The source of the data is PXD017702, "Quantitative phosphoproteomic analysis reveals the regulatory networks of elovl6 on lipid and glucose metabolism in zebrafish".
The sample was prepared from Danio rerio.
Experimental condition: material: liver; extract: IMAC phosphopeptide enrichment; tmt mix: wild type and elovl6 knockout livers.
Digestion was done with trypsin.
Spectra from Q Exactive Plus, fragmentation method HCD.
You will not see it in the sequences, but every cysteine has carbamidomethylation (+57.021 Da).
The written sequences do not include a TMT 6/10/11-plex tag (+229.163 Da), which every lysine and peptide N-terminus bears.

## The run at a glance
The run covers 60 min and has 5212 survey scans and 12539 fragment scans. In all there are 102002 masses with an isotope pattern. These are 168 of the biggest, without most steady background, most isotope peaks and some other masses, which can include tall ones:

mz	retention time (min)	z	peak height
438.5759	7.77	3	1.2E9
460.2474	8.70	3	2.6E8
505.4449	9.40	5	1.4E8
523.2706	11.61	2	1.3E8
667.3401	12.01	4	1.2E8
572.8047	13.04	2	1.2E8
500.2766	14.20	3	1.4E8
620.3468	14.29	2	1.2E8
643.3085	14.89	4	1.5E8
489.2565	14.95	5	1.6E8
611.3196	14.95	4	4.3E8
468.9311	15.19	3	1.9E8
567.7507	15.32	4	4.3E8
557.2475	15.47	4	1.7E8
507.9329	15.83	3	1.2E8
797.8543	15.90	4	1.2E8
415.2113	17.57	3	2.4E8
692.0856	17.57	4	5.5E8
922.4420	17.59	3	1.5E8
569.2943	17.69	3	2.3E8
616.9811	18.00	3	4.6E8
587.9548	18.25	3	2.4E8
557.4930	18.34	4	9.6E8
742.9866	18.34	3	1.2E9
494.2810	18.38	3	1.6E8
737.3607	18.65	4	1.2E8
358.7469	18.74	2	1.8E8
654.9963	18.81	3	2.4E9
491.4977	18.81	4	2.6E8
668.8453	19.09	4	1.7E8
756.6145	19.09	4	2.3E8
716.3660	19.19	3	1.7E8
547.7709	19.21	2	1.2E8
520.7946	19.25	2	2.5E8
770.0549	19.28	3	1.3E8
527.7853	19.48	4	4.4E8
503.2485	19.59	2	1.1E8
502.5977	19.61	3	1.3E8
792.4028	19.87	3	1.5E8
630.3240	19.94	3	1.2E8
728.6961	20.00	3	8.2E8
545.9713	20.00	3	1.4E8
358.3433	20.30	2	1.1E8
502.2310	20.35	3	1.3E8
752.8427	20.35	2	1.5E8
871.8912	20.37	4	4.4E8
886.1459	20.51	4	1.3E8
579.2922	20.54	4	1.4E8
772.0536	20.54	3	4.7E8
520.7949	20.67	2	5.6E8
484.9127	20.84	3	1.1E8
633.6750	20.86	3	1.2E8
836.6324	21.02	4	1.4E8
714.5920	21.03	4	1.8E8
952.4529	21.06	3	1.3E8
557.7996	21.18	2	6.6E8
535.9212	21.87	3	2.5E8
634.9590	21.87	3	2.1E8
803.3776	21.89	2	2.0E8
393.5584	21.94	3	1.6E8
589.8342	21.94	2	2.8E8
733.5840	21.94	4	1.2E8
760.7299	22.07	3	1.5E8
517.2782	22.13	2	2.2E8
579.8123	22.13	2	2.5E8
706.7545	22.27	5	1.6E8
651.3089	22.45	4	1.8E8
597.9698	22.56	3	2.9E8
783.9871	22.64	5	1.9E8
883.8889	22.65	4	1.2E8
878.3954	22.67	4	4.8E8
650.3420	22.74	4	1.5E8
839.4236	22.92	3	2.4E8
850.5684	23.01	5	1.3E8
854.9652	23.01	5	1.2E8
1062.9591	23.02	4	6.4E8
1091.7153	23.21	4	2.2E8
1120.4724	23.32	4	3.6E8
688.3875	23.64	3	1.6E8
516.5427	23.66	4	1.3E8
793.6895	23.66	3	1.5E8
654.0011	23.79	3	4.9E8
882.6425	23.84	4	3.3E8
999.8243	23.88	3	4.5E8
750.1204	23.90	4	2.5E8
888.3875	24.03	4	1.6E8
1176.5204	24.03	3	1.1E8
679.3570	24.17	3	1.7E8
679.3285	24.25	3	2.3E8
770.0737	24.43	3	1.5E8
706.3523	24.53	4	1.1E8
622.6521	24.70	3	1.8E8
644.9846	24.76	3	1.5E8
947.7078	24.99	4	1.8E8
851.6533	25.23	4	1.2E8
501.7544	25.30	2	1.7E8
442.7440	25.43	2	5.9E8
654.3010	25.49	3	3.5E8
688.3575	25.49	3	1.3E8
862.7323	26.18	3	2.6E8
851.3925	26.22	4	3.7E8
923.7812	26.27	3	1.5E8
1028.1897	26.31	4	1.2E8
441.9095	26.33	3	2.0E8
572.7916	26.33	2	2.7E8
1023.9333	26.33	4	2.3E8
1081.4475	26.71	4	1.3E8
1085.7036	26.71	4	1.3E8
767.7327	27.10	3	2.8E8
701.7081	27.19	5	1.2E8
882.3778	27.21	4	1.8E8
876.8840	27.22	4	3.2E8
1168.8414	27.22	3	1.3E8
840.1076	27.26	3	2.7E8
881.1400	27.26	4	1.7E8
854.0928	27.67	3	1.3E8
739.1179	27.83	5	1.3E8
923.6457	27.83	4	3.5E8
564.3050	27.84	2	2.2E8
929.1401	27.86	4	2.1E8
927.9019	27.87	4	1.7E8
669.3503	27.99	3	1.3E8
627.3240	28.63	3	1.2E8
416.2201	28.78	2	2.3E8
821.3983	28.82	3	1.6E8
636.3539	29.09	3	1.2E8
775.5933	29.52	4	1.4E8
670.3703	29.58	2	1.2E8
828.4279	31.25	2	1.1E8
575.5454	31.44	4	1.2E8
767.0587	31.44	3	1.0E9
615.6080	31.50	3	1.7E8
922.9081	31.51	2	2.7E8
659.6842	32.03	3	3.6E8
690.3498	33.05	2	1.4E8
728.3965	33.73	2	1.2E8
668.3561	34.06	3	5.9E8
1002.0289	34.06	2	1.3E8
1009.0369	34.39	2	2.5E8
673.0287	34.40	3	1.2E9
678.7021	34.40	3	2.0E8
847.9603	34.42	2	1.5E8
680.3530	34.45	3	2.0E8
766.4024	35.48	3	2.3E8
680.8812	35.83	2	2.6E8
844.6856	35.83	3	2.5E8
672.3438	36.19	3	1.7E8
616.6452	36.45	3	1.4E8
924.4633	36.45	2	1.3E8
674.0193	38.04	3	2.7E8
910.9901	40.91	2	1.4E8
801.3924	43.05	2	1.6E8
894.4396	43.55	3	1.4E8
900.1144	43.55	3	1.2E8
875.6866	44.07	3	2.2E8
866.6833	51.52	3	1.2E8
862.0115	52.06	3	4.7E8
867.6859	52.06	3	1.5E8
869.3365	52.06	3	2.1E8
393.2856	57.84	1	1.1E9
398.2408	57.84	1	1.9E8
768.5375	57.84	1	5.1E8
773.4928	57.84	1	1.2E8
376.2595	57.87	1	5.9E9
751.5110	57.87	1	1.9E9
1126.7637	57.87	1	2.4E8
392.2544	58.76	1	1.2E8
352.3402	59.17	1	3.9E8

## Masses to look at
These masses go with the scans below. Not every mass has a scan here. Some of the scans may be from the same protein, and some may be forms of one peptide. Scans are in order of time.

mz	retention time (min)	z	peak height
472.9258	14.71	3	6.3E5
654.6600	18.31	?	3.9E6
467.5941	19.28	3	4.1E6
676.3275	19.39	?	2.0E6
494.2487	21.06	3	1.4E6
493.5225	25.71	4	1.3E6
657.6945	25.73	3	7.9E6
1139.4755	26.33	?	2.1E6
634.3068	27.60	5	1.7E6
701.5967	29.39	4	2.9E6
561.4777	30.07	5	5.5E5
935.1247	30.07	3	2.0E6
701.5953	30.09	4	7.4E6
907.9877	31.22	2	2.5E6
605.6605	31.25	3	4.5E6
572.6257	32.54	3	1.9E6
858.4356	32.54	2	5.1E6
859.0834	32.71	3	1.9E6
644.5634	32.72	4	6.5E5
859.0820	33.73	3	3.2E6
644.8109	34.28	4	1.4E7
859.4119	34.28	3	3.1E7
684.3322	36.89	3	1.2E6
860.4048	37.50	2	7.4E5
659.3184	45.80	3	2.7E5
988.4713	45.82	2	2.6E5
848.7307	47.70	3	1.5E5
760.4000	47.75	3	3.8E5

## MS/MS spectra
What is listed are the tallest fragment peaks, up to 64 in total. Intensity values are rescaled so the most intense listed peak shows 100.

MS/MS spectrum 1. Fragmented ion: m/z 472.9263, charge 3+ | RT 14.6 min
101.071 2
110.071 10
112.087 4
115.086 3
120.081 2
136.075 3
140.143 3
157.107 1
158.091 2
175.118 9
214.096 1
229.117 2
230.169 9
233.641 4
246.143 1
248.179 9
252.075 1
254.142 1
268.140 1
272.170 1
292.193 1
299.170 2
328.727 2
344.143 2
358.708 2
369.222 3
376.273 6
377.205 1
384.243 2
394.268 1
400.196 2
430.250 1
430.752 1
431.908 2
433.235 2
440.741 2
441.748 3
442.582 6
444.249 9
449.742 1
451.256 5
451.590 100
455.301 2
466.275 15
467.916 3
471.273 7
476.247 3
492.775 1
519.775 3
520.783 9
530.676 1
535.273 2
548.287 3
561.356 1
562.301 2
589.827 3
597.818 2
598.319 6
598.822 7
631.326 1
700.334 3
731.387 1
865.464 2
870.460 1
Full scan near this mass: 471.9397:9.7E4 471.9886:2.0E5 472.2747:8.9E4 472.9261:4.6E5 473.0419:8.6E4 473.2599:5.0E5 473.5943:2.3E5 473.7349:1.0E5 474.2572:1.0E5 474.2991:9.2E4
Likeliest peptide: M[Oxidation]ASPYRPPPR
Confidence: 99%
Protein: Tight junction protein 3 (tjp3, A0A8M2BHQ8)
Fragment annotation: 112.087 immonium R-NH3; 136.075 immonium Y; 157.107 y1-H2O; 158.091 y1-NH3; 175.118 y1; 230.169 whole tag; 233.641 y4 2+; 272.170 y2; 369.222 y3; 377.205 b1; 384.243 b2-CH4SO; 433.235 y7-NH3 2+; 441.748 y7 2+; 451.590 precursor-CH4SO 3+; 466.275 y4; 471.273 b3-CH4SO; 476.247 b6 2+; 520.783 y9 2+; 535.273 b3; 731.387 b5-CH4SO; 865.464 y7-NH3

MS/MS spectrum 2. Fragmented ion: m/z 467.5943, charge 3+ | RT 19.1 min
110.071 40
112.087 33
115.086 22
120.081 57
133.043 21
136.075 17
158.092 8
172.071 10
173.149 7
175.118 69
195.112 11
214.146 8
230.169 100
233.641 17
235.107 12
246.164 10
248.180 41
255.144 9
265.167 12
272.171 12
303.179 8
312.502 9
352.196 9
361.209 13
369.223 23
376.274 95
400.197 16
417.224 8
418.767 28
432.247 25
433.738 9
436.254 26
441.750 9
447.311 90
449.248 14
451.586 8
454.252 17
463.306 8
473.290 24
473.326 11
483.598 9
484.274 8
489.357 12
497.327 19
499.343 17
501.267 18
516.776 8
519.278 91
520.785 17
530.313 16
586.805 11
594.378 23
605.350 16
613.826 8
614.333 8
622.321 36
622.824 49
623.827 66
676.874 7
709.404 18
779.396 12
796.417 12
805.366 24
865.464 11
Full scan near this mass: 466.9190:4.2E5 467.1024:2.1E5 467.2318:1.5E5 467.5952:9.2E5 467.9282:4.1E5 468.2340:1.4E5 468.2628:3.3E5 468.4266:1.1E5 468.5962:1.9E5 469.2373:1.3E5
Against scan 1, this peptide measures about 16.00 Da lighter. The peaks in common include that scan's y1, y2, y3, y4 2+, y7 2+ and y9 2+. Moved by the same mass: scan 1's b1 to 361.209, b3 to 519.278.
Likeliest peptide: MASPYRPPPR
Confidence: 99%
Protein: Tight junction protein 3 (tjp3, A0A8M2BHQ8)
Fragment annotation: 112.087 immonium R-NH3; 136.075 immonium Y; 158.092 y1-NH3; 175.118 y1; 230.169 whole tag; 233.641 y4 2+; 255.144 y2-NH3; 272.171 y2; 303.179 y5-NH3 2+; 352.196 y3-NH3; 361.209 b1; 369.223 y3; 417.224 int PYR; 432.247 b2; 441.750 y7 2+; 449.248 y4-NH3; 501.267 b3-H2O; 516.776 b7 2+; 519.278 b3; 520.785 y9 2+; 605.350 y5-NH3; 613.826 b9 2+; 614.333 b9 2+ M+1; 779.396 b5; 865.464 y7-NH3

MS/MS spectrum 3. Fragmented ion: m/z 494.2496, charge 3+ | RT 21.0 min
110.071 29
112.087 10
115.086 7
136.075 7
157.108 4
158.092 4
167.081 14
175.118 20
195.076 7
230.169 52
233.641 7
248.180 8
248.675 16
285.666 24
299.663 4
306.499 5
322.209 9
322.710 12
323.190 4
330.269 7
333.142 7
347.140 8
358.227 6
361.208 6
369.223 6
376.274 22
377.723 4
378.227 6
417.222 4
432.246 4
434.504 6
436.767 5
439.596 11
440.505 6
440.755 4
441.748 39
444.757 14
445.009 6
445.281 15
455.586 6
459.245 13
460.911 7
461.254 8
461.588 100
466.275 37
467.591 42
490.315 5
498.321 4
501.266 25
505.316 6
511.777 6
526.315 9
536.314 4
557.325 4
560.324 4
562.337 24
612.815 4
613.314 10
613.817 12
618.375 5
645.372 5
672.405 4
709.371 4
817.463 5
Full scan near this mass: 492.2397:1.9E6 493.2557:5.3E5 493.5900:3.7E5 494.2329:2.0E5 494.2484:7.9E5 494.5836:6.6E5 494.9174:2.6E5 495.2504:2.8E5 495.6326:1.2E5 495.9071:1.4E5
Relative to scan 2, the neutral mass is about 79.97 Da heavier. The peaks in common include that scan's b1, b2, y1, y3, y4 2+ and y7 2+.
Likeliest peptide: MAS[Phospho]PYRPPPR
Confidence: 99%
Protein: Tight junction protein 3 (tjp3, A0A8M2BHQ8)
Fragment annotation: 112.087 immonium R-NH3; 136.075 immonium Y; 157.108 y1-H2O; 158.092 y1-NH3; 175.118 y1; 230.169 whole tag; 233.641 y4 2+; 361.208 b1; 369.223 y3; 417.222 int PYR; 432.246 b2; 441.748 y7 2+; 459.245 b6-H3PO4 2+; 461.588 precursor-H3PO4 3+; 466.275 y4; 501.266 b3-H3PO4; 511.777 y9-H3PO4 2+

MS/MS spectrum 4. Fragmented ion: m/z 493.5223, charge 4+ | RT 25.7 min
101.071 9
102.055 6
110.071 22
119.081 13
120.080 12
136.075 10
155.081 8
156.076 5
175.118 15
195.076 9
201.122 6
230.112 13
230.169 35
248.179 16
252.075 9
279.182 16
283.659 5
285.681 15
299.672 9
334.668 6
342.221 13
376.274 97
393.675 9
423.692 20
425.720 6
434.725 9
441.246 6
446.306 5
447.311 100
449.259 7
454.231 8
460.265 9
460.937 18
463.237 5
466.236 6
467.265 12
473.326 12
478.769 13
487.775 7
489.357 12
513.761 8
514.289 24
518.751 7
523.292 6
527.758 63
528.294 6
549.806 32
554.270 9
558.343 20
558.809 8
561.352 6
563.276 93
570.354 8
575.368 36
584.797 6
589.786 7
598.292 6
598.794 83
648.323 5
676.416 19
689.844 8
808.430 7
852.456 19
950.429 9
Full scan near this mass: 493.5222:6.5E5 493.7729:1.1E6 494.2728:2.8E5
Likeliest peptide: RTT[Phospho]ISGEAAVTQAK
Confidence: 65%
Other candidates: RT[Phospho]TISGEAAVTQAK (confidence 35%)
Protein: O-acyltransferase (dgat1a, Q6P3J0)
Fragment annotation for the leading candidate: 101.071 immonium Q; 102.055 immonium E; 201.122 int IS; 230.112 int TQ; 230.169 whole tag; 285.681 b3-H3PO4 2+; 334.668 b3 2+; 342.221 b4-H3PO4 2+; 376.274 y1; 425.720 b5-H2O 2+; 434.725 b5 2+; 447.311 y2; 454.231 b6-H2O 2+; 463.237 b6 2+; 478.769 b7-H3PO4 2+; 514.289 b8-H3PO4 2+; 518.751 b7-H2O 2+; 527.758 b7 2+; 549.806 b9-H3PO4 2+; 554.270 b8-H2O 2+; 558.343 y3-NH3; 563.276 b8 2+; 570.354 b3-H3PO4; 575.368 y3; 589.786 b9-H2O 2+; 598.794 b9 2+; 648.323 b10 2+; 676.416 y4; 689.844 b11-H2O 2+

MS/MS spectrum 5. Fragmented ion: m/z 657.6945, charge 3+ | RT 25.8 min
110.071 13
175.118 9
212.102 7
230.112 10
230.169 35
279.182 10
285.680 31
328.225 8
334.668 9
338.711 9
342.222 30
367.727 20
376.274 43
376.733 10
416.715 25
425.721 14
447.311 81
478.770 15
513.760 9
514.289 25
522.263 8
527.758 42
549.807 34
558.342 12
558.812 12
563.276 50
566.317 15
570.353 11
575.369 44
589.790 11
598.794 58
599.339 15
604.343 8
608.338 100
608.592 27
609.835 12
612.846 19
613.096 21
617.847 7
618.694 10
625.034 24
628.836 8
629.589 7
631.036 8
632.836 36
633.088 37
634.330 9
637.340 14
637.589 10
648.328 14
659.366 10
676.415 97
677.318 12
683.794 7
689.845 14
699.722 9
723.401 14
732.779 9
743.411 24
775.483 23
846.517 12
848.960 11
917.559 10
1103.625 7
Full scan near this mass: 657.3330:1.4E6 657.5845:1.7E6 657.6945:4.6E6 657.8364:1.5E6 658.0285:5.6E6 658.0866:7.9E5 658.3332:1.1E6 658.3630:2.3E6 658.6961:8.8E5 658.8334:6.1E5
Likeliest peptide: RTT[Phospho]ISGEAAVTQAK
Confidence: 70%
Other candidates: RT[Phospho]TISGEAAVTQAK (confidence 30%)
Protein: O-acyltransferase (dgat1a, Q6P3J0)
Fragment annotation for the leading candidate: 212.102 int TQ-H2O; 230.112 int TQ; 230.169 whole tag; 285.680 b3-H3PO4 2+; 334.668 b3 2+; 338.711 y4 2+; 342.222 b4-H3PO4 2+; 376.274 y1; 425.721 b5-H2O 2+; 447.311 y2; 478.770 b7-H3PO4 2+; 514.289 b8-H3PO4 2+; 527.758 b7 2+; 549.807 b9-H3PO4 2+; 558.342 y3-NH3; 563.276 b8 2+; 570.353 b3-H3PO4; 575.369 y3; 589.790 b9-H2O 2+; 598.794 b9 2+; 599.339 b10-H3PO4 2+; 625.034 precursor-H3PO4 3+; 648.328 b10 2+; 676.415 y4; 689.845 b11-H2O 2+; 775.483 y5; 846.517 y6; 917.559 y7; 1103.625 y9

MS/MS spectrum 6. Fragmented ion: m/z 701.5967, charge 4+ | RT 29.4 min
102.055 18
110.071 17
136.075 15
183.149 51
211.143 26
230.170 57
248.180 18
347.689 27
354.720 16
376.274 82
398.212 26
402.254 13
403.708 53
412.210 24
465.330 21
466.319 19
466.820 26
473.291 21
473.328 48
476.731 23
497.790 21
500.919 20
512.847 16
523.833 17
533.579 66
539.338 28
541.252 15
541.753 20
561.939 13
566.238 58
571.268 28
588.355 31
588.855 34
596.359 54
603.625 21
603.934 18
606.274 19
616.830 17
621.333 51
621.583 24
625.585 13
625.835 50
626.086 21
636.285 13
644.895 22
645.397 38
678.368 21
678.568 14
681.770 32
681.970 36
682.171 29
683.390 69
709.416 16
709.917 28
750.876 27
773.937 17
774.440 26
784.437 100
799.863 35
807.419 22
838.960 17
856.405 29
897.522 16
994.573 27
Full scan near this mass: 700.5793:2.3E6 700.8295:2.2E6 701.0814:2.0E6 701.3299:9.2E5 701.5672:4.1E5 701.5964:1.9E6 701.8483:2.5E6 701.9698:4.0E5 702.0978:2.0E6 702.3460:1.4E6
Likeliest peptide: ARS[Phospho]VT[Phospho]PDRN[Deamidated]GHDLPITSGYK
Confidence: 90%
Protein: Tight junction protein 3 (tjp3, A0A8M2BHQ8)
Fragment annotation: 110.071 immonium H; 136.075 immonium Y; 230.170 whole tag; 376.274 y1; 403.708 b5-H3PO4 2+; 497.790 y7 2+; 539.338 y2; 566.238 b12 3+; 596.359 y3; 603.934 b13 3+; 636.285 b14 3+; 683.390 y4; 784.437 y5; 799.863 b12-H3PO4 2+; 856.405 b13-H3PO4 2+; 897.522 y6; 994.573 y7

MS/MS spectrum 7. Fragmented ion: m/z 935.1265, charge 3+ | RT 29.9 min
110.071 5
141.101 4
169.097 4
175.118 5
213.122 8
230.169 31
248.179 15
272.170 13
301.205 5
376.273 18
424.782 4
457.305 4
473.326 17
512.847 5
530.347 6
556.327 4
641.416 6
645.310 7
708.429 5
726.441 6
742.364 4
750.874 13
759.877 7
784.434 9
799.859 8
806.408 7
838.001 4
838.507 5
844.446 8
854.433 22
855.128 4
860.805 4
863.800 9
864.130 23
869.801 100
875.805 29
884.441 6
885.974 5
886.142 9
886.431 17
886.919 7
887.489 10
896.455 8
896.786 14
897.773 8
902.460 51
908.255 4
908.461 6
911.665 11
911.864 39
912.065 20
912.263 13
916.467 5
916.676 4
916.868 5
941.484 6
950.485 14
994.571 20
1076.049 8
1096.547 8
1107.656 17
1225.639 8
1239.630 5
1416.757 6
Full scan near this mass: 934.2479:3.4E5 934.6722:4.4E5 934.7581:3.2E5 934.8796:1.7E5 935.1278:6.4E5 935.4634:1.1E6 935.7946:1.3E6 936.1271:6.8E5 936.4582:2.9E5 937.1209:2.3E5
Same neutral mass as scan 6, at another charge. The peaks in common include scan 6's y1, y5 and y7.
Likeliest peptide: ARS[Phospho]VT[Phospho]PDRN[Deamidated]GHDLPITSGYK
Confidence: 90%
Protein: Tight junction protein 3 (tjp3, A0A8M2BHQ8)
Fragment annotation: 110.071 immonium H; 230.169 whole tag; 301.205 b1; 376.273 y1; 457.305 b2; 645.310 b9-H3PO4 2+; 784.434 y5; 799.859 b12-H3PO4 2+; 806.408 b5-H3PO4; 844.446 y13 2+; 902.460 precursor-H3PO4 3+; 941.484 y15-H2O 2+; 950.485 y15 2+; 994.571 y7; 1107.656 y8; 1416.757 y11

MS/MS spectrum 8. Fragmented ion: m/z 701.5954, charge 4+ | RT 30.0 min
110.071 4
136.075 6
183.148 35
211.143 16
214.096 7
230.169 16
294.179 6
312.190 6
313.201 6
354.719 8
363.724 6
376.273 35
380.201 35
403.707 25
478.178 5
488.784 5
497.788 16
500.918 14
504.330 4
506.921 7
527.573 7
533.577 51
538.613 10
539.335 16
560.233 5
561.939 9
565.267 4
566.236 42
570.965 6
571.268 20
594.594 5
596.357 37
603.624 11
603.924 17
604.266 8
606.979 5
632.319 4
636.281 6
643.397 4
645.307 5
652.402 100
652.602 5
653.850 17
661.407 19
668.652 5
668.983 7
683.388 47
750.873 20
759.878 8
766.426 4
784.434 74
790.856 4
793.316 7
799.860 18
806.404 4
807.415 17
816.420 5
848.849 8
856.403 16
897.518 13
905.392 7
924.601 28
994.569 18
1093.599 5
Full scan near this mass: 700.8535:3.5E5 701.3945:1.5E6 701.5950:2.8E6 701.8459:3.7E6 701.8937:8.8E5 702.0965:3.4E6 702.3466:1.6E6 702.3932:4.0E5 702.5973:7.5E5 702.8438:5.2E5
The same neutral mass as scan 7, at another charge and at about the same time. Shared peaks include that scan's y1, y5 and y7.
Likeliest peptide: ARS[Phospho]VT[Phospho]PDRN[Deamidated]GHDLPITSGYK
Confidence: 90%
Protein: Tight junction protein 3 (tjp3, A0A8M2BHQ8)
Fragment annotation: 110.071 immonium H; 136.075 immonium Y; 183.148 int LP-CO; 211.143 int LP; 230.169 whole tag; 294.179 int PIT-H2O; 312.190 int PIT; 313.201 b4-H3PO4 2+; 376.273 y1; 403.707 b5-H3PO4 2+; 488.784 y7-H2O 2+; 497.788 y7 2+; 539.335 y2; 566.236 b12 3+; 596.357 y3; 603.924 b13 3+; 636.281 b14 3+; 645.307 b9-H3PO4 2+; 683.388 y4; 766.426 y5-H2O; 784.434 y5; 799.860 b12-H3PO4 2+; 806.404 b5-H3PO4; 848.849 b12 2+; 856.403 b13-H3PO4 2+; 897.518 y6; 905.392 b13 2+; 994.569 y7

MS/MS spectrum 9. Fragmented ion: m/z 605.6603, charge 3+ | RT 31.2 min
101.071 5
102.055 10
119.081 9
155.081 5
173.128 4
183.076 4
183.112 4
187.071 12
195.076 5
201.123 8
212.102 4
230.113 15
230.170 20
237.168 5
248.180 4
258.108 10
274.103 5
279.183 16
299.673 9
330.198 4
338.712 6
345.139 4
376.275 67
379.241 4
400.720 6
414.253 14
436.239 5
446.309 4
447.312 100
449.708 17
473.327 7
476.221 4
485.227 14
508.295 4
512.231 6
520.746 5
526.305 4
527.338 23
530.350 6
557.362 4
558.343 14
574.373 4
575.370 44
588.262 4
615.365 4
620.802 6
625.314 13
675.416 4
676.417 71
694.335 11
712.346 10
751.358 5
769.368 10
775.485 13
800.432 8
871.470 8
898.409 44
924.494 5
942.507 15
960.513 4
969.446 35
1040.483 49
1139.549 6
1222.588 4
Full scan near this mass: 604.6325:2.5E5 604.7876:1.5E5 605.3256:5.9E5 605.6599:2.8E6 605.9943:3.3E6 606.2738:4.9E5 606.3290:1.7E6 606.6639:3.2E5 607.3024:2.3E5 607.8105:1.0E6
Likeliest peptide: T[Phospho]TISGEAAVTQAK
Confidence: 55%
Other candidates: TT[Phospho]ISGEAAVTQAK (confidence 40%)
Protein: O-acyltransferase (dgat1a, Q6P3J0)
Fragment annotation for the leading candidate: 101.071 immonium Q; 102.055 immonium E; 173.128 int IS-CO; 183.112 int IS-H2O; 187.071 int GE; 201.123 int IS; 212.102 int TQ-H2O; 230.113 int TQ; 230.170 whole tag; 258.108 int GEA; 274.103 int SGE; 330.198 y4-NH3 2+; 338.712 y4 2+; 345.139 int SGEA; 376.275 y1; 379.241 y5-H2O 2+; 414.253 b2-H3PO4; 447.312 y2; 512.231 b2; 527.338 b3-H3PO4; 557.362 y3-H2O; 558.343 y3-NH3; 575.370 y3; 625.314 b3; 676.417 y4; 694.335 b4-H2O; 712.346 b4; 751.358 b5-H2O; 769.368 b5; 775.485 y5; 800.432 b6-H3PO4; 871.470 b7-H3PO4; 898.409 b6; 942.507 b8-H3PO4; 969.446 b7; 1040.483 b8; 1139.549 b9; 1222.588 b10-H2O

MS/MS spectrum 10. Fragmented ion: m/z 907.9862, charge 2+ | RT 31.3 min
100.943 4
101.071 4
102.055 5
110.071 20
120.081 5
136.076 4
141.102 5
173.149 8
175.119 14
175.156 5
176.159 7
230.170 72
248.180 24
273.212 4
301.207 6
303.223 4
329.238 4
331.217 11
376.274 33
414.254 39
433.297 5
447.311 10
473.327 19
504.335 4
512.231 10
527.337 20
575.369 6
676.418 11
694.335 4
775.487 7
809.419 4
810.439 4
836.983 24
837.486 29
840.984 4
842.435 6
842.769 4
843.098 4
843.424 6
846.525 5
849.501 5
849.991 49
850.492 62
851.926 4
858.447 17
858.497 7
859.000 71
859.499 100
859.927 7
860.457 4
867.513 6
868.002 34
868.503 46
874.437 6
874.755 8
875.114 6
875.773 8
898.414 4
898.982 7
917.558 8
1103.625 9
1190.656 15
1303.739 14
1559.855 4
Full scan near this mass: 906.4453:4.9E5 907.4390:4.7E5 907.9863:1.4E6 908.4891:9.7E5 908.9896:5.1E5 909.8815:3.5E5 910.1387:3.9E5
Likeliest peptide: TT[Phospho]ISGEAAVTQAK
Confidence: 98%
Protein: O-acyltransferase (dgat1a, Q6P3J0)
Fragment annotation: 101.071 immonium Q; 102.055 immonium E; 230.170 whole tag; 303.223 a1; 331.217 b1; 376.274 y1; 414.254 b2-H3PO4; 447.311 y2; 512.231 b2; 527.337 b3-H3PO4; 575.369 y3; 676.418 y4; 694.335 b4-H2O; 775.487 y5; 846.525 y6; 859.000 precursor-H3PO4 2+; 859.499 precursor-H3PO4 2+ M+1; 898.414 b6; 898.982 precursor-H2O 2+; 917.558 y7; 1103.625 y9; 1190.656 y10; 1303.739 y11

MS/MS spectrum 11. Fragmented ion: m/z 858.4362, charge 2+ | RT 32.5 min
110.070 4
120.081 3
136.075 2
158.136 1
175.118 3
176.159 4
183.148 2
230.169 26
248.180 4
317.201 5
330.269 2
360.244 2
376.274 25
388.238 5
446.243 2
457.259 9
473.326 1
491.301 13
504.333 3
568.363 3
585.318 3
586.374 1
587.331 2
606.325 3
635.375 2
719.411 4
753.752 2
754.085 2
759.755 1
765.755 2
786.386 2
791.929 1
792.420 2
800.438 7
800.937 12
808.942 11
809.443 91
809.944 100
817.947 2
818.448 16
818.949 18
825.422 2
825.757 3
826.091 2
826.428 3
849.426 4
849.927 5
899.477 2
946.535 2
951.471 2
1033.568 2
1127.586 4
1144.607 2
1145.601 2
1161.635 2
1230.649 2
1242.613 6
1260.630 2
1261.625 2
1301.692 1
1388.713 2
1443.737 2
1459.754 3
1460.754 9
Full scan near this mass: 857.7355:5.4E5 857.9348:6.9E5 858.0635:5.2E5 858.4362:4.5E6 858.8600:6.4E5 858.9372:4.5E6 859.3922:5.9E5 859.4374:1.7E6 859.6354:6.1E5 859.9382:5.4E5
Likeliest peptide: SAS[Phospho]QSNILDDK
Confidence: 99%
Protein: Tight junction protein 3 (tjp3, A0A8M2BHQ8)
Fragment annotation: 230.169 whole tag; 317.201 b1; 360.244 a2; 376.274 y1; 388.238 b2; 457.259 b3-H3PO4; 491.301 y2; 585.318 b4-H3PO4; 606.325 y3; 719.411 y4; 786.386 b6-H3PO4; 809.443 precursor-H3PO4 2+; 809.944 precursor-H3PO4 2+ M+1; 849.426 precursor-H2O 2+; 849.927 precursor-H2O 2+ M+1; 899.477 b7-H3PO4; 946.535 y6; 1033.568 y7; 1127.586 b9-H3PO4; 1144.607 y8-NH3; 1145.601 y8-NH3 M+1; 1161.635 y8; 1230.649 y9-H3PO4; 1242.613 b10-H3PO4; 1301.692 y10-H3PO4

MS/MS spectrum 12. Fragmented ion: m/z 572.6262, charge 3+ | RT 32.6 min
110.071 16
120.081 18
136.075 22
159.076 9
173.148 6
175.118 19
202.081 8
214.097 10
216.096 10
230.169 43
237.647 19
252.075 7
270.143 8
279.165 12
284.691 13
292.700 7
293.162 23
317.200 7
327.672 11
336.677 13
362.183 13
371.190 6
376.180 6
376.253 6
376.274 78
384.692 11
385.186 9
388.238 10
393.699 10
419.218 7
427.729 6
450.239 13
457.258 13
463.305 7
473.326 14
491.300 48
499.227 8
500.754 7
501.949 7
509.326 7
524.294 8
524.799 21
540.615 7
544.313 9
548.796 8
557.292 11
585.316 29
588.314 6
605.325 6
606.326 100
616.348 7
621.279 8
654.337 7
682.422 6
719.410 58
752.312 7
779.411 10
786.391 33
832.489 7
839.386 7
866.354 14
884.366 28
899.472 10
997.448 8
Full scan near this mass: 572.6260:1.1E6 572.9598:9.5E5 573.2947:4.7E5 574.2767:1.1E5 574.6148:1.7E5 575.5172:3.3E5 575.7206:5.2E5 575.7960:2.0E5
Same neutral mass as scan 11, in a different charge state and at about the same time. The peaks in common include that scan's b1, b2, y1, y2, y3 and y4.
Likeliest peptide: SAS[Phospho]QSNILDDK
Confidence: 99%
Protein: Tight junction protein 3 (tjp3, A0A8M2BHQ8)
Fragment annotation: 202.081 int SN; 216.096 int QS; 230.169 whole tag; 317.200 b1; 376.274 y1; 388.238 b2; 457.258 b3-H3PO4; 491.300 y2; 585.316 b4-H3PO4; 588.314 y3-H2O; 606.326 y3; 719.410 y4; 752.312 b5-H2O; 786.391 b6-H3PO4; 832.489 y5; 866.354 b6-H2O; 884.366 b6; 899.472 b7-H3PO4; 997.448 b7

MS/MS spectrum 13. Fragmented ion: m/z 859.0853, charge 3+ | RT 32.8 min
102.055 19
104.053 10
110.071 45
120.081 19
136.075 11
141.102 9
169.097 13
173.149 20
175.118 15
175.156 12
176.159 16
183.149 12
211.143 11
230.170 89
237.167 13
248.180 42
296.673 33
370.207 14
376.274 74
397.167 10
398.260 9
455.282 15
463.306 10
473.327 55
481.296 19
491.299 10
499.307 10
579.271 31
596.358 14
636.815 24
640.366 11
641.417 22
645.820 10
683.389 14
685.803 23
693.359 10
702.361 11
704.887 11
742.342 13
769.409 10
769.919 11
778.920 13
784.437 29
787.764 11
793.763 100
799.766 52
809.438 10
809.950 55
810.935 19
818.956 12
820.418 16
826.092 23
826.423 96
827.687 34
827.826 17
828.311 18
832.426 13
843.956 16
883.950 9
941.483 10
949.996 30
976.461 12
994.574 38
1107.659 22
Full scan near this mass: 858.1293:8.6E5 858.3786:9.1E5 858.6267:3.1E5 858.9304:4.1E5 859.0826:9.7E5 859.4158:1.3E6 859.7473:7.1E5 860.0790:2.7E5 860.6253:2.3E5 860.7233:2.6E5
Compared with scan 8, the neutral mass is about 228.12 Da lighter. The peaks in common include scan 8's y1, y3, y4, y5 and y7.
Likeliest peptide: S[Phospho]VT[Phospho]PDRNGHDLPITSGYK
Confidence: 99%
Protein: Tight junction protein 3 (tjp3, A0A8M2BHQ8)
Fragment annotation: 110.071 immonium H; 136.075 immonium Y; 230.170 whole tag; 376.274 y1; 397.167 b1; 398.260 b2-H3PO4; 579.271 b3-H3PO4; 596.358 y3; 683.389 y4; 685.803 b10-H3PO4 2+; 742.342 b11-H3PO4 2+; 784.437 y5; 826.423 precursor-H3PO4 3+; 843.956 y13 2+; 941.483 y15-NH3 2+; 949.996 y15 2+; 994.574 y7; 1107.659 y8

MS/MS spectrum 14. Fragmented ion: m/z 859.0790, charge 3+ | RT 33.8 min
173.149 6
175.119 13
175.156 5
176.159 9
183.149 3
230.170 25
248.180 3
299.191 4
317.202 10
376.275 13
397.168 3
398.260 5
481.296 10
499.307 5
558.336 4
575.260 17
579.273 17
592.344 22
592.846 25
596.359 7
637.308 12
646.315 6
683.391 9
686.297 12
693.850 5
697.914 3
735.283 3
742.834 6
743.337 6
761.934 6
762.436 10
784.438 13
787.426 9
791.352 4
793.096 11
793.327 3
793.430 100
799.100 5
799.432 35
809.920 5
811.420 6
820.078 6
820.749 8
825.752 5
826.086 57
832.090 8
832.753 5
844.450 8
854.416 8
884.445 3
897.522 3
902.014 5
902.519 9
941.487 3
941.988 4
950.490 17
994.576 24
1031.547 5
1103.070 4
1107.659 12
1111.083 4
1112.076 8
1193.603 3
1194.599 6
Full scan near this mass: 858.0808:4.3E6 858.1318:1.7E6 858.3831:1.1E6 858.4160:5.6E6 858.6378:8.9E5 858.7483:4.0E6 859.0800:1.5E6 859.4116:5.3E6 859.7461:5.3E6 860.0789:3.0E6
The same precursor as scan 13. The peaks in common include scan 13's b1, y1, y3, y4, y5, y7 and y8.
Likeliest peptide: S[Phospho]VT[Phospho]PDRNGHDLPITSGYK
Confidence: 90%
Protein: Tight junction protein 3 (tjp3, A0A8M2BHQ8)
Fragment annotation: 230.170 whole tag; 376.275 y1; 397.168 b1; 398.260 b2-H3PO4; 579.273 b3-H3PO4; 596.359 y3; 683.391 y4; 784.438 y5; 897.522 y6; 941.487 y15-NH3 2+; 941.988 y15-NH3 2+ M+1; 994.576 y7; 1107.659 y8

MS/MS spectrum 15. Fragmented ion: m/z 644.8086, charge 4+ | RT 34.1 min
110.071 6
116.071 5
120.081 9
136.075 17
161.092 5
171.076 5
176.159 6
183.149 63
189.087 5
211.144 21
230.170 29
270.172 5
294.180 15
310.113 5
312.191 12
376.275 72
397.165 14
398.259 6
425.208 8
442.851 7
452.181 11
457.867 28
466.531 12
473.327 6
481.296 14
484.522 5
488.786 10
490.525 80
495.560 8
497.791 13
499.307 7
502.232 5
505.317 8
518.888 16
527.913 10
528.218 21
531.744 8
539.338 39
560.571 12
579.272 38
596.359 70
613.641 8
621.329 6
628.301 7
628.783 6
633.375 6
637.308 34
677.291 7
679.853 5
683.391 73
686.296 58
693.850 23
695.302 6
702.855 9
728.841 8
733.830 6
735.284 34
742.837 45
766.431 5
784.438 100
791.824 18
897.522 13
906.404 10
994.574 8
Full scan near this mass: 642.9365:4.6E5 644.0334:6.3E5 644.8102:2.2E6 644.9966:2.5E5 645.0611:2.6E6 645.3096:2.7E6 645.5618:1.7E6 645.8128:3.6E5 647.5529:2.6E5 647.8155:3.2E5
Compared with scan 13, this peptide measures about 0.97 Da heavier. Recurring here: scan 13's b1, y1, y3, y4, y5 and y7.
Likeliest peptide: S[Phospho]VT[Phospho]PDRN[Deamidated]GHDLPITSGYK
Confidence: 90%
Protein: Tight junction protein 3 (tjp3, A0A8M2BHQ8)
Fragment annotation: 110.071 immonium H; 136.075 immonium Y; 161.092 int TS-CO; 171.076 int TS-H2O; 183.149 int LP-CO; 189.087 int TS; 211.144 int LP; 230.170 whole tag; 270.172 y2 2+; 294.180 int PIT-H2O; 310.113 int N[Deamidated]GH; 312.191 int PIT; 376.275 y1; 397.165 b1; 398.259 b2-H3PO4; 452.181 b9 3+; 488.786 y7-H2O 2+; 490.525 b10 3+; 497.791 y7 2+; 528.218 b11 3+; 531.744 b7-H3PO4 2+; 539.338 y2; 560.571 b12 3+; 579.272 b3-H3PO4; 596.359 y3; 628.783 b9-H3PO4 2+; 683.391 y4; 686.296 b10-H3PO4 2+; 735.284 b10 2+; 742.837 b11-H3PO4 2+; 766.431 y5-H2O; 784.438 y5; 791.824 b11 2+; 897.522 y6; 994.574 y7

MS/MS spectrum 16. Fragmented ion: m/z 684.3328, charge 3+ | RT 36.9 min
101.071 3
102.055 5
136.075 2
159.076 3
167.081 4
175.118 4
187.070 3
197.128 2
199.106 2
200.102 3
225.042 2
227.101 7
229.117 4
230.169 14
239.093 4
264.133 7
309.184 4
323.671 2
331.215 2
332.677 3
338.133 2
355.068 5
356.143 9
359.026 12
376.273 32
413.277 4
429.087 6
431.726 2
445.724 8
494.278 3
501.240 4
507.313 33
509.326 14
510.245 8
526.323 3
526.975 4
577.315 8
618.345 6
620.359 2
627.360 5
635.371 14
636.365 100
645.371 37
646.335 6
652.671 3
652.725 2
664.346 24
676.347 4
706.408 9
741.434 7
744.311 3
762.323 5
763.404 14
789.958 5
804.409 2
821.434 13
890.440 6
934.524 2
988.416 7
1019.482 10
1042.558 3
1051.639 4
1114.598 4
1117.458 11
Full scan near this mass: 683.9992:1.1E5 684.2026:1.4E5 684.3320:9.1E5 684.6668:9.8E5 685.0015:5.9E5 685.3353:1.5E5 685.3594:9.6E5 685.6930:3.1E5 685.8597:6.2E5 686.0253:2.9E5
Likeliest peptide: TYT[Phospho]SPEEIDAQMK
Confidence: 50%
Other candidates: TYTS[Phospho]PEEIDAQMK (confidence 45%)
Protein: Pdgfa associated protein 1 (pdap1b, Q7ZV53)
Fragment annotation for the leading candidate: 101.071 immonium Q; 102.055 immonium E; 136.075 immonium Y; 230.169 whole tag; 331.215 b1; 338.133 int PEE-H2O; 356.143 int PEE; 376.273 y1; 494.278 b2; 507.313 y2; 577.315 b3-H3PO4; 618.345 y3-NH3; 635.371 y3; 664.346 b4-H3PO4; 706.408 y4; 744.311 b4-H2O; 762.323 b4; 804.409 y5-NH3; 821.434 y5; 890.440 b6-H3PO4; 934.524 y6; 988.416 b6; 1019.482 b7-H3PO4; 1117.458 b7

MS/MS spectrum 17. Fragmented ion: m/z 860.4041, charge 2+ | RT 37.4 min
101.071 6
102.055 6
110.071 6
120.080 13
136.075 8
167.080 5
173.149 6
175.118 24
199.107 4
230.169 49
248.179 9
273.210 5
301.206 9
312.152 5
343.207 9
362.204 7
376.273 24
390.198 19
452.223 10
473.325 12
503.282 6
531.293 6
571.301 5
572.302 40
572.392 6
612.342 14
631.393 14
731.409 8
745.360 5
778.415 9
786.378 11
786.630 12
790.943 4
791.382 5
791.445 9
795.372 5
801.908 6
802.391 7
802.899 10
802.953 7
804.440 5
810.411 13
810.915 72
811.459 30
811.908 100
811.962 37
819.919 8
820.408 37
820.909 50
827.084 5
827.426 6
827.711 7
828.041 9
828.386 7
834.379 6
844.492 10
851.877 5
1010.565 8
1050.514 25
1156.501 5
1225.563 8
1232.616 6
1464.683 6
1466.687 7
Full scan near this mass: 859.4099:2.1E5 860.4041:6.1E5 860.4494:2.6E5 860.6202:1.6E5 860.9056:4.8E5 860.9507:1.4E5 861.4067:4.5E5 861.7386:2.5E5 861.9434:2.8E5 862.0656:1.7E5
Likeliest peptide: CLS[Phospho]PSTLAEYNR
Confidence: 65%
Protein: SLAIN motif-containing protein-like (zgc:66447, Q7SXC6), if the peptide is right
Fragment annotation: 102.055 immonium E; 136.075 immonium Y; 175.118 y1; 230.169 whole tag; 362.204 a1; 390.198 b1; 452.223 y3; 503.282 b2; 572.302 b3-H3PO4; 851.877 precursor-NH3 2+; 1050.514 y9; 1232.616 y11-H3PO4

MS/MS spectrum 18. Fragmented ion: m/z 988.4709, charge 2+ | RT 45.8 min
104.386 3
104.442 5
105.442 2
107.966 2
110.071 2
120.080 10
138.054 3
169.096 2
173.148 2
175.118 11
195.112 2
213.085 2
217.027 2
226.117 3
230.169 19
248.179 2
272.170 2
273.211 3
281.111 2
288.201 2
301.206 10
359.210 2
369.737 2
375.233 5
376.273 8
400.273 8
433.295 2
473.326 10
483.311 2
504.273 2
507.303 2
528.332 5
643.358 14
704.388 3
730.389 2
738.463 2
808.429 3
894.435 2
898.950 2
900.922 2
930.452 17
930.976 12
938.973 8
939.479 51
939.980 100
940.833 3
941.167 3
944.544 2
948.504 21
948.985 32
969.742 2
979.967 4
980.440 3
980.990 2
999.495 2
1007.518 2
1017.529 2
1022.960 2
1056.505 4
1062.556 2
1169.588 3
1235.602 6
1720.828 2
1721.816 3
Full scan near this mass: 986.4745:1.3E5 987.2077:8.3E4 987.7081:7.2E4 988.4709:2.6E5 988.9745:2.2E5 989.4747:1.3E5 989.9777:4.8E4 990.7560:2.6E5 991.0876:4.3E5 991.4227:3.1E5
Likeliest peptide: AVQDSMS[Phospho]PFSIESIR
Confidence: 99%
Protein: Krueppel-like factor 12b isoform X1 (klf12b, A0AC58GCU6)
Fragment annotation: 120.080 immonium F; 175.118 y1; 230.169 whole tag; 273.211 a1; 288.201 y2; 301.206 b1; 375.233 y3; 400.273 b2; 504.273 y4; 528.332 b3; 643.358 b4; 704.388 y6; 730.389 b5; 930.452 b7-H3PO4; 939.479 precursor-H3PO4 2+; 939.980 precursor-H3PO4 2+ M+1; 948.504 y8; 1017.529 y9-H3PO4; 1235.602 y11-H3PO4

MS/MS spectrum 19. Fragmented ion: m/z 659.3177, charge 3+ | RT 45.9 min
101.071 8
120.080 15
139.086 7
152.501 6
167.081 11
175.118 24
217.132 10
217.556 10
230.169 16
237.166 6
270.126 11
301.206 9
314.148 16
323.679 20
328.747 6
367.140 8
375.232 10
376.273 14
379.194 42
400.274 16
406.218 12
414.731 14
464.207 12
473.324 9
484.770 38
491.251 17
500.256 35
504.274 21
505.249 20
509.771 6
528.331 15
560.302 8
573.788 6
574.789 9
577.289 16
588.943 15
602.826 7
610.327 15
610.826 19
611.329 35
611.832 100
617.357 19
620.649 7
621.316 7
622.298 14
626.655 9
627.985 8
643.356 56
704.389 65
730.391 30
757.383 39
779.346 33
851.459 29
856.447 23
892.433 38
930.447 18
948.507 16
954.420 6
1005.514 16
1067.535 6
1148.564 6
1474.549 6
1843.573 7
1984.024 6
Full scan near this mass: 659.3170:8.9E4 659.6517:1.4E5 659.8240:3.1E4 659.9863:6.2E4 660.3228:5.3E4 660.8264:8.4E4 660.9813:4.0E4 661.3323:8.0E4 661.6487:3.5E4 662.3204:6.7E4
The same neutral mass as scan 18, in a different charge state and at about the same time. Shared peaks include that scan's b3, b4, b5, y1, y3, y4, y6 and y8.
Likeliest peptide: AVQDSMS[Phospho]PFSIESIR
Confidence: 99%
Protein: Krueppel-like factor 12b isoform X1 (klf12b, A0AC58GCU6)
Fragment annotation: 101.071 immonium Q; 120.080 immonium F; 175.118 y1; 230.169 whole tag; 301.206 b1; 375.232 y3; 400.274 b2; 504.274 y4; 528.331 b3; 574.789 y10-H3PO4 2+; 617.357 y5; 626.655 precursor-H3PO4 3+; 643.356 b4; 704.389 y6; 730.391 b5; 851.459 y7; 930.447 b7-H3PO4; 948.507 y8; 1148.564 y10-H3PO4

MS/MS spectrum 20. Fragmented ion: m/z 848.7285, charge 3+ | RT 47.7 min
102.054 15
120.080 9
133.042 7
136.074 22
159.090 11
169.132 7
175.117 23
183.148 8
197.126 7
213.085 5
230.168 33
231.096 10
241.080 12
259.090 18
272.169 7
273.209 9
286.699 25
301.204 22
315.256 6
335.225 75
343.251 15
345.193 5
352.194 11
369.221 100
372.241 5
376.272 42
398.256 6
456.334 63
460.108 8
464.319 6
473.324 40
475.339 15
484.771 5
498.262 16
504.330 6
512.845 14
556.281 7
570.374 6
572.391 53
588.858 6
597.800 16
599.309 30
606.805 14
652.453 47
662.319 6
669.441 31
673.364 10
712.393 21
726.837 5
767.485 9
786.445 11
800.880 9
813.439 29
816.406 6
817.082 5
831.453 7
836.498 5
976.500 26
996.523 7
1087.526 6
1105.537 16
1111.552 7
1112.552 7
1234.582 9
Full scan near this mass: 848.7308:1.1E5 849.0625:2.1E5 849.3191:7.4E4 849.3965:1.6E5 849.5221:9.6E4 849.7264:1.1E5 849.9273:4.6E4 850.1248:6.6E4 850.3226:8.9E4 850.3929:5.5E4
Likeliest peptide: LLPVDS[Phospho]CDTEEYTLTEPPR
Confidence: 98%
Protein: Gem-associated protein 2 (gemin2, A0A8M1N4X7)
Fragment annotation: 102.054 immonium E; 133.042 immonium C(cam); 136.074 immonium Y; 169.132 int PV-CO; 175.117 y1; 197.126 int PV; 213.085 int TE-H2O; 230.168 whole tag; 231.096 int TE; 241.080 int EE-H2O; 259.090 int EE; 272.169 y2; 315.256 a1; 343.251 b1; 352.194 y3-NH3; 369.221 y3; 456.334 b2; 498.262 y4; 599.309 y5; 652.453 b4; 712.393 y6; 767.485 b5; 813.439 y7; 836.498 b6-H3PO4; 976.500 y8; 996.523 b7-H3PO4; 1087.526 y9-H2O; 1105.537 y9; 1111.552 b8-H3PO4; 1112.552 b8-H3PO4 M+1; 1234.582 y10

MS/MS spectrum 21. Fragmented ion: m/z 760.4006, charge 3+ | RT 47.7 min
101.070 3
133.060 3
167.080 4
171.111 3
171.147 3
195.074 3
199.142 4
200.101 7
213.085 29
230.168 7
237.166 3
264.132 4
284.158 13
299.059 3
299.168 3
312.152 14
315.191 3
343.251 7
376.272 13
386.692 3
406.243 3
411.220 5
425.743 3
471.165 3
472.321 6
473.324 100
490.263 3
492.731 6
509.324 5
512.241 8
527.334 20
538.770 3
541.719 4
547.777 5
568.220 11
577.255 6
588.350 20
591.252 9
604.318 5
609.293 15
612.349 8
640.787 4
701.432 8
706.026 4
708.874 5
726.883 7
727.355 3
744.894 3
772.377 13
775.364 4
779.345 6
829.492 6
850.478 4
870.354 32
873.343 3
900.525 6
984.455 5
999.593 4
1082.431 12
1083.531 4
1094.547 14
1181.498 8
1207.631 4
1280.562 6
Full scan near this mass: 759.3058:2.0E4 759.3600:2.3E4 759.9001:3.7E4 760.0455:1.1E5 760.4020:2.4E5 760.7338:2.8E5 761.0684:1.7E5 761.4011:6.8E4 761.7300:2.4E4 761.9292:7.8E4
Likeliest peptide: EAS[Phospho]LCPDVVVAQIDPK
Confidence: 99%
Protein: Gem-associated protein 2 (gemin2, A0A8M1N4X7)
Fragment annotation: 101.070 immonium Q; 171.111 int VA; 171.147 int VV-CO; 199.142 int VV; 200.101 int AQ; 213.085 int PD; 230.168 whole tag; 237.166 y2 2+; 299.168 int VAQ; 312.152 int PDV; 376.272 y1; 406.243 y5-H2O 2+; 411.220 int PDVV; 473.324 y2; 588.350 y3; 612.349 b4-H3PO4; 701.432 y4; 772.377 b5-H3PO4; 829.492 y5; 870.354 b5; 900.525 y6; 984.455 b7-H3PO4; 999.593 y7; 1082.431 b7; 1083.531 b8-H3PO4; 1181.498 b8; 1280.562 b9

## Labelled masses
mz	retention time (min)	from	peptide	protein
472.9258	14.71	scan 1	M[Oxidation]ASPYRPPPR	tjp3
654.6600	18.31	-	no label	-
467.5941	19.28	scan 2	MASPYRPPPR	tjp3
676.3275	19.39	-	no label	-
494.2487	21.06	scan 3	MAS[Phospho]PYRPPPR	tjp3
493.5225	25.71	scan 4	RTT[Phospho]ISGEAAVTQAK (site uncertain)	dgat1a
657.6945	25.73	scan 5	RTT[Phospho]ISGEAAVTQAK (site uncertain)	dgat1a
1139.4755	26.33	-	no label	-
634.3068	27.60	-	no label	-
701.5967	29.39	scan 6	ARS[Phospho]VT[Phospho]PDRN[Deamidated]GHDLPITSGYK	tjp3
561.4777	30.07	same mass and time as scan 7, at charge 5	ARS[Phospho]VT[Phospho]PDRN[Deamidated]GHDLPITSGYK	tjp3
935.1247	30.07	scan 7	ARS[Phospho]VT[Phospho]PDRN[Deamidated]GHDLPITSGYK	tjp3
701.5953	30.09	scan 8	ARS[Phospho]VT[Phospho]PDRN[Deamidated]GHDLPITSGYK	tjp3
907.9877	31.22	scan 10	TT[Phospho]ISGEAAVTQAK	dgat1a
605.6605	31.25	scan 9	T[Phospho]TISGEAAVTQAK (site uncertain)	dgat1a
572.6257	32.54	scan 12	SAS[Phospho]QSNILDDK	tjp3
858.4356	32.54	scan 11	SAS[Phospho]QSNILDDK	tjp3
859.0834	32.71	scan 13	S[Phospho]VT[Phospho]PDRNGHDLPITSGYK	tjp3
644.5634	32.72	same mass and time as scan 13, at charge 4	S[Phospho]VT[Phospho]PDRNGHDLPITSGYK	tjp3
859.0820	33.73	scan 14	S[Phospho]VT[Phospho]PDRNGHDLPITSGYK	tjp3
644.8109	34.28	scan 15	S[Phospho]VT[Phospho]PDRN[Deamidated]GHDLPITSGYK	tjp3
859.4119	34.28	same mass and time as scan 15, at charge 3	S[Phospho]VT[Phospho]PDRN[Deamidated]GHDLPITSGYK	tjp3
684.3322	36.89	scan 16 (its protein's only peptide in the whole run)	TYT[Phospho]SPEEIDAQMK (site uncertain)	pdap1b (rests on one peptide)
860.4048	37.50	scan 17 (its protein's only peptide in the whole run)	CLS[Phospho]PSTLAEYNR (uncertain)	zgc:66447, if the peptide is right (rests on one peptide)
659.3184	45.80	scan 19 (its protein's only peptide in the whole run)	AVQDSMS[Phospho]PFSIESIR	klf12b (rests on one peptide)
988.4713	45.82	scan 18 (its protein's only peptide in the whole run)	AVQDSMS[Phospho]PFSIESIR	klf12b (rests on one peptide)
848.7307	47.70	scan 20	LLPVDS[Phospho]CDTEEYTLTEPPR	gemin2
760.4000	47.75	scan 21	EAS[Phospho]LCPDVVVAQIDPK	gemin2

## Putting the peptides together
- Scans 1, 2, 3, 6, 7, 8, 11, 12, 13, 14 and 15: 4 peptides of Tight junction protein 3 (tjp3, A0A8M2BHQ8). These scans cover residues 111-121, 139-158 and 439-448 of its 1255 residues.
- Scans 4, 5, 9 and 10: 2 peptides of O-acyltransferase (dgat1a, Q6P3J0). These scans cover residues 15-28 of its 499 residues.
- Scans 20 and 21: 2 peptides of Gem-associated protein 2 (gemin2, A0A8M1N4X7). These scans cover residues 12-30 and 42-57 of its 261 residues.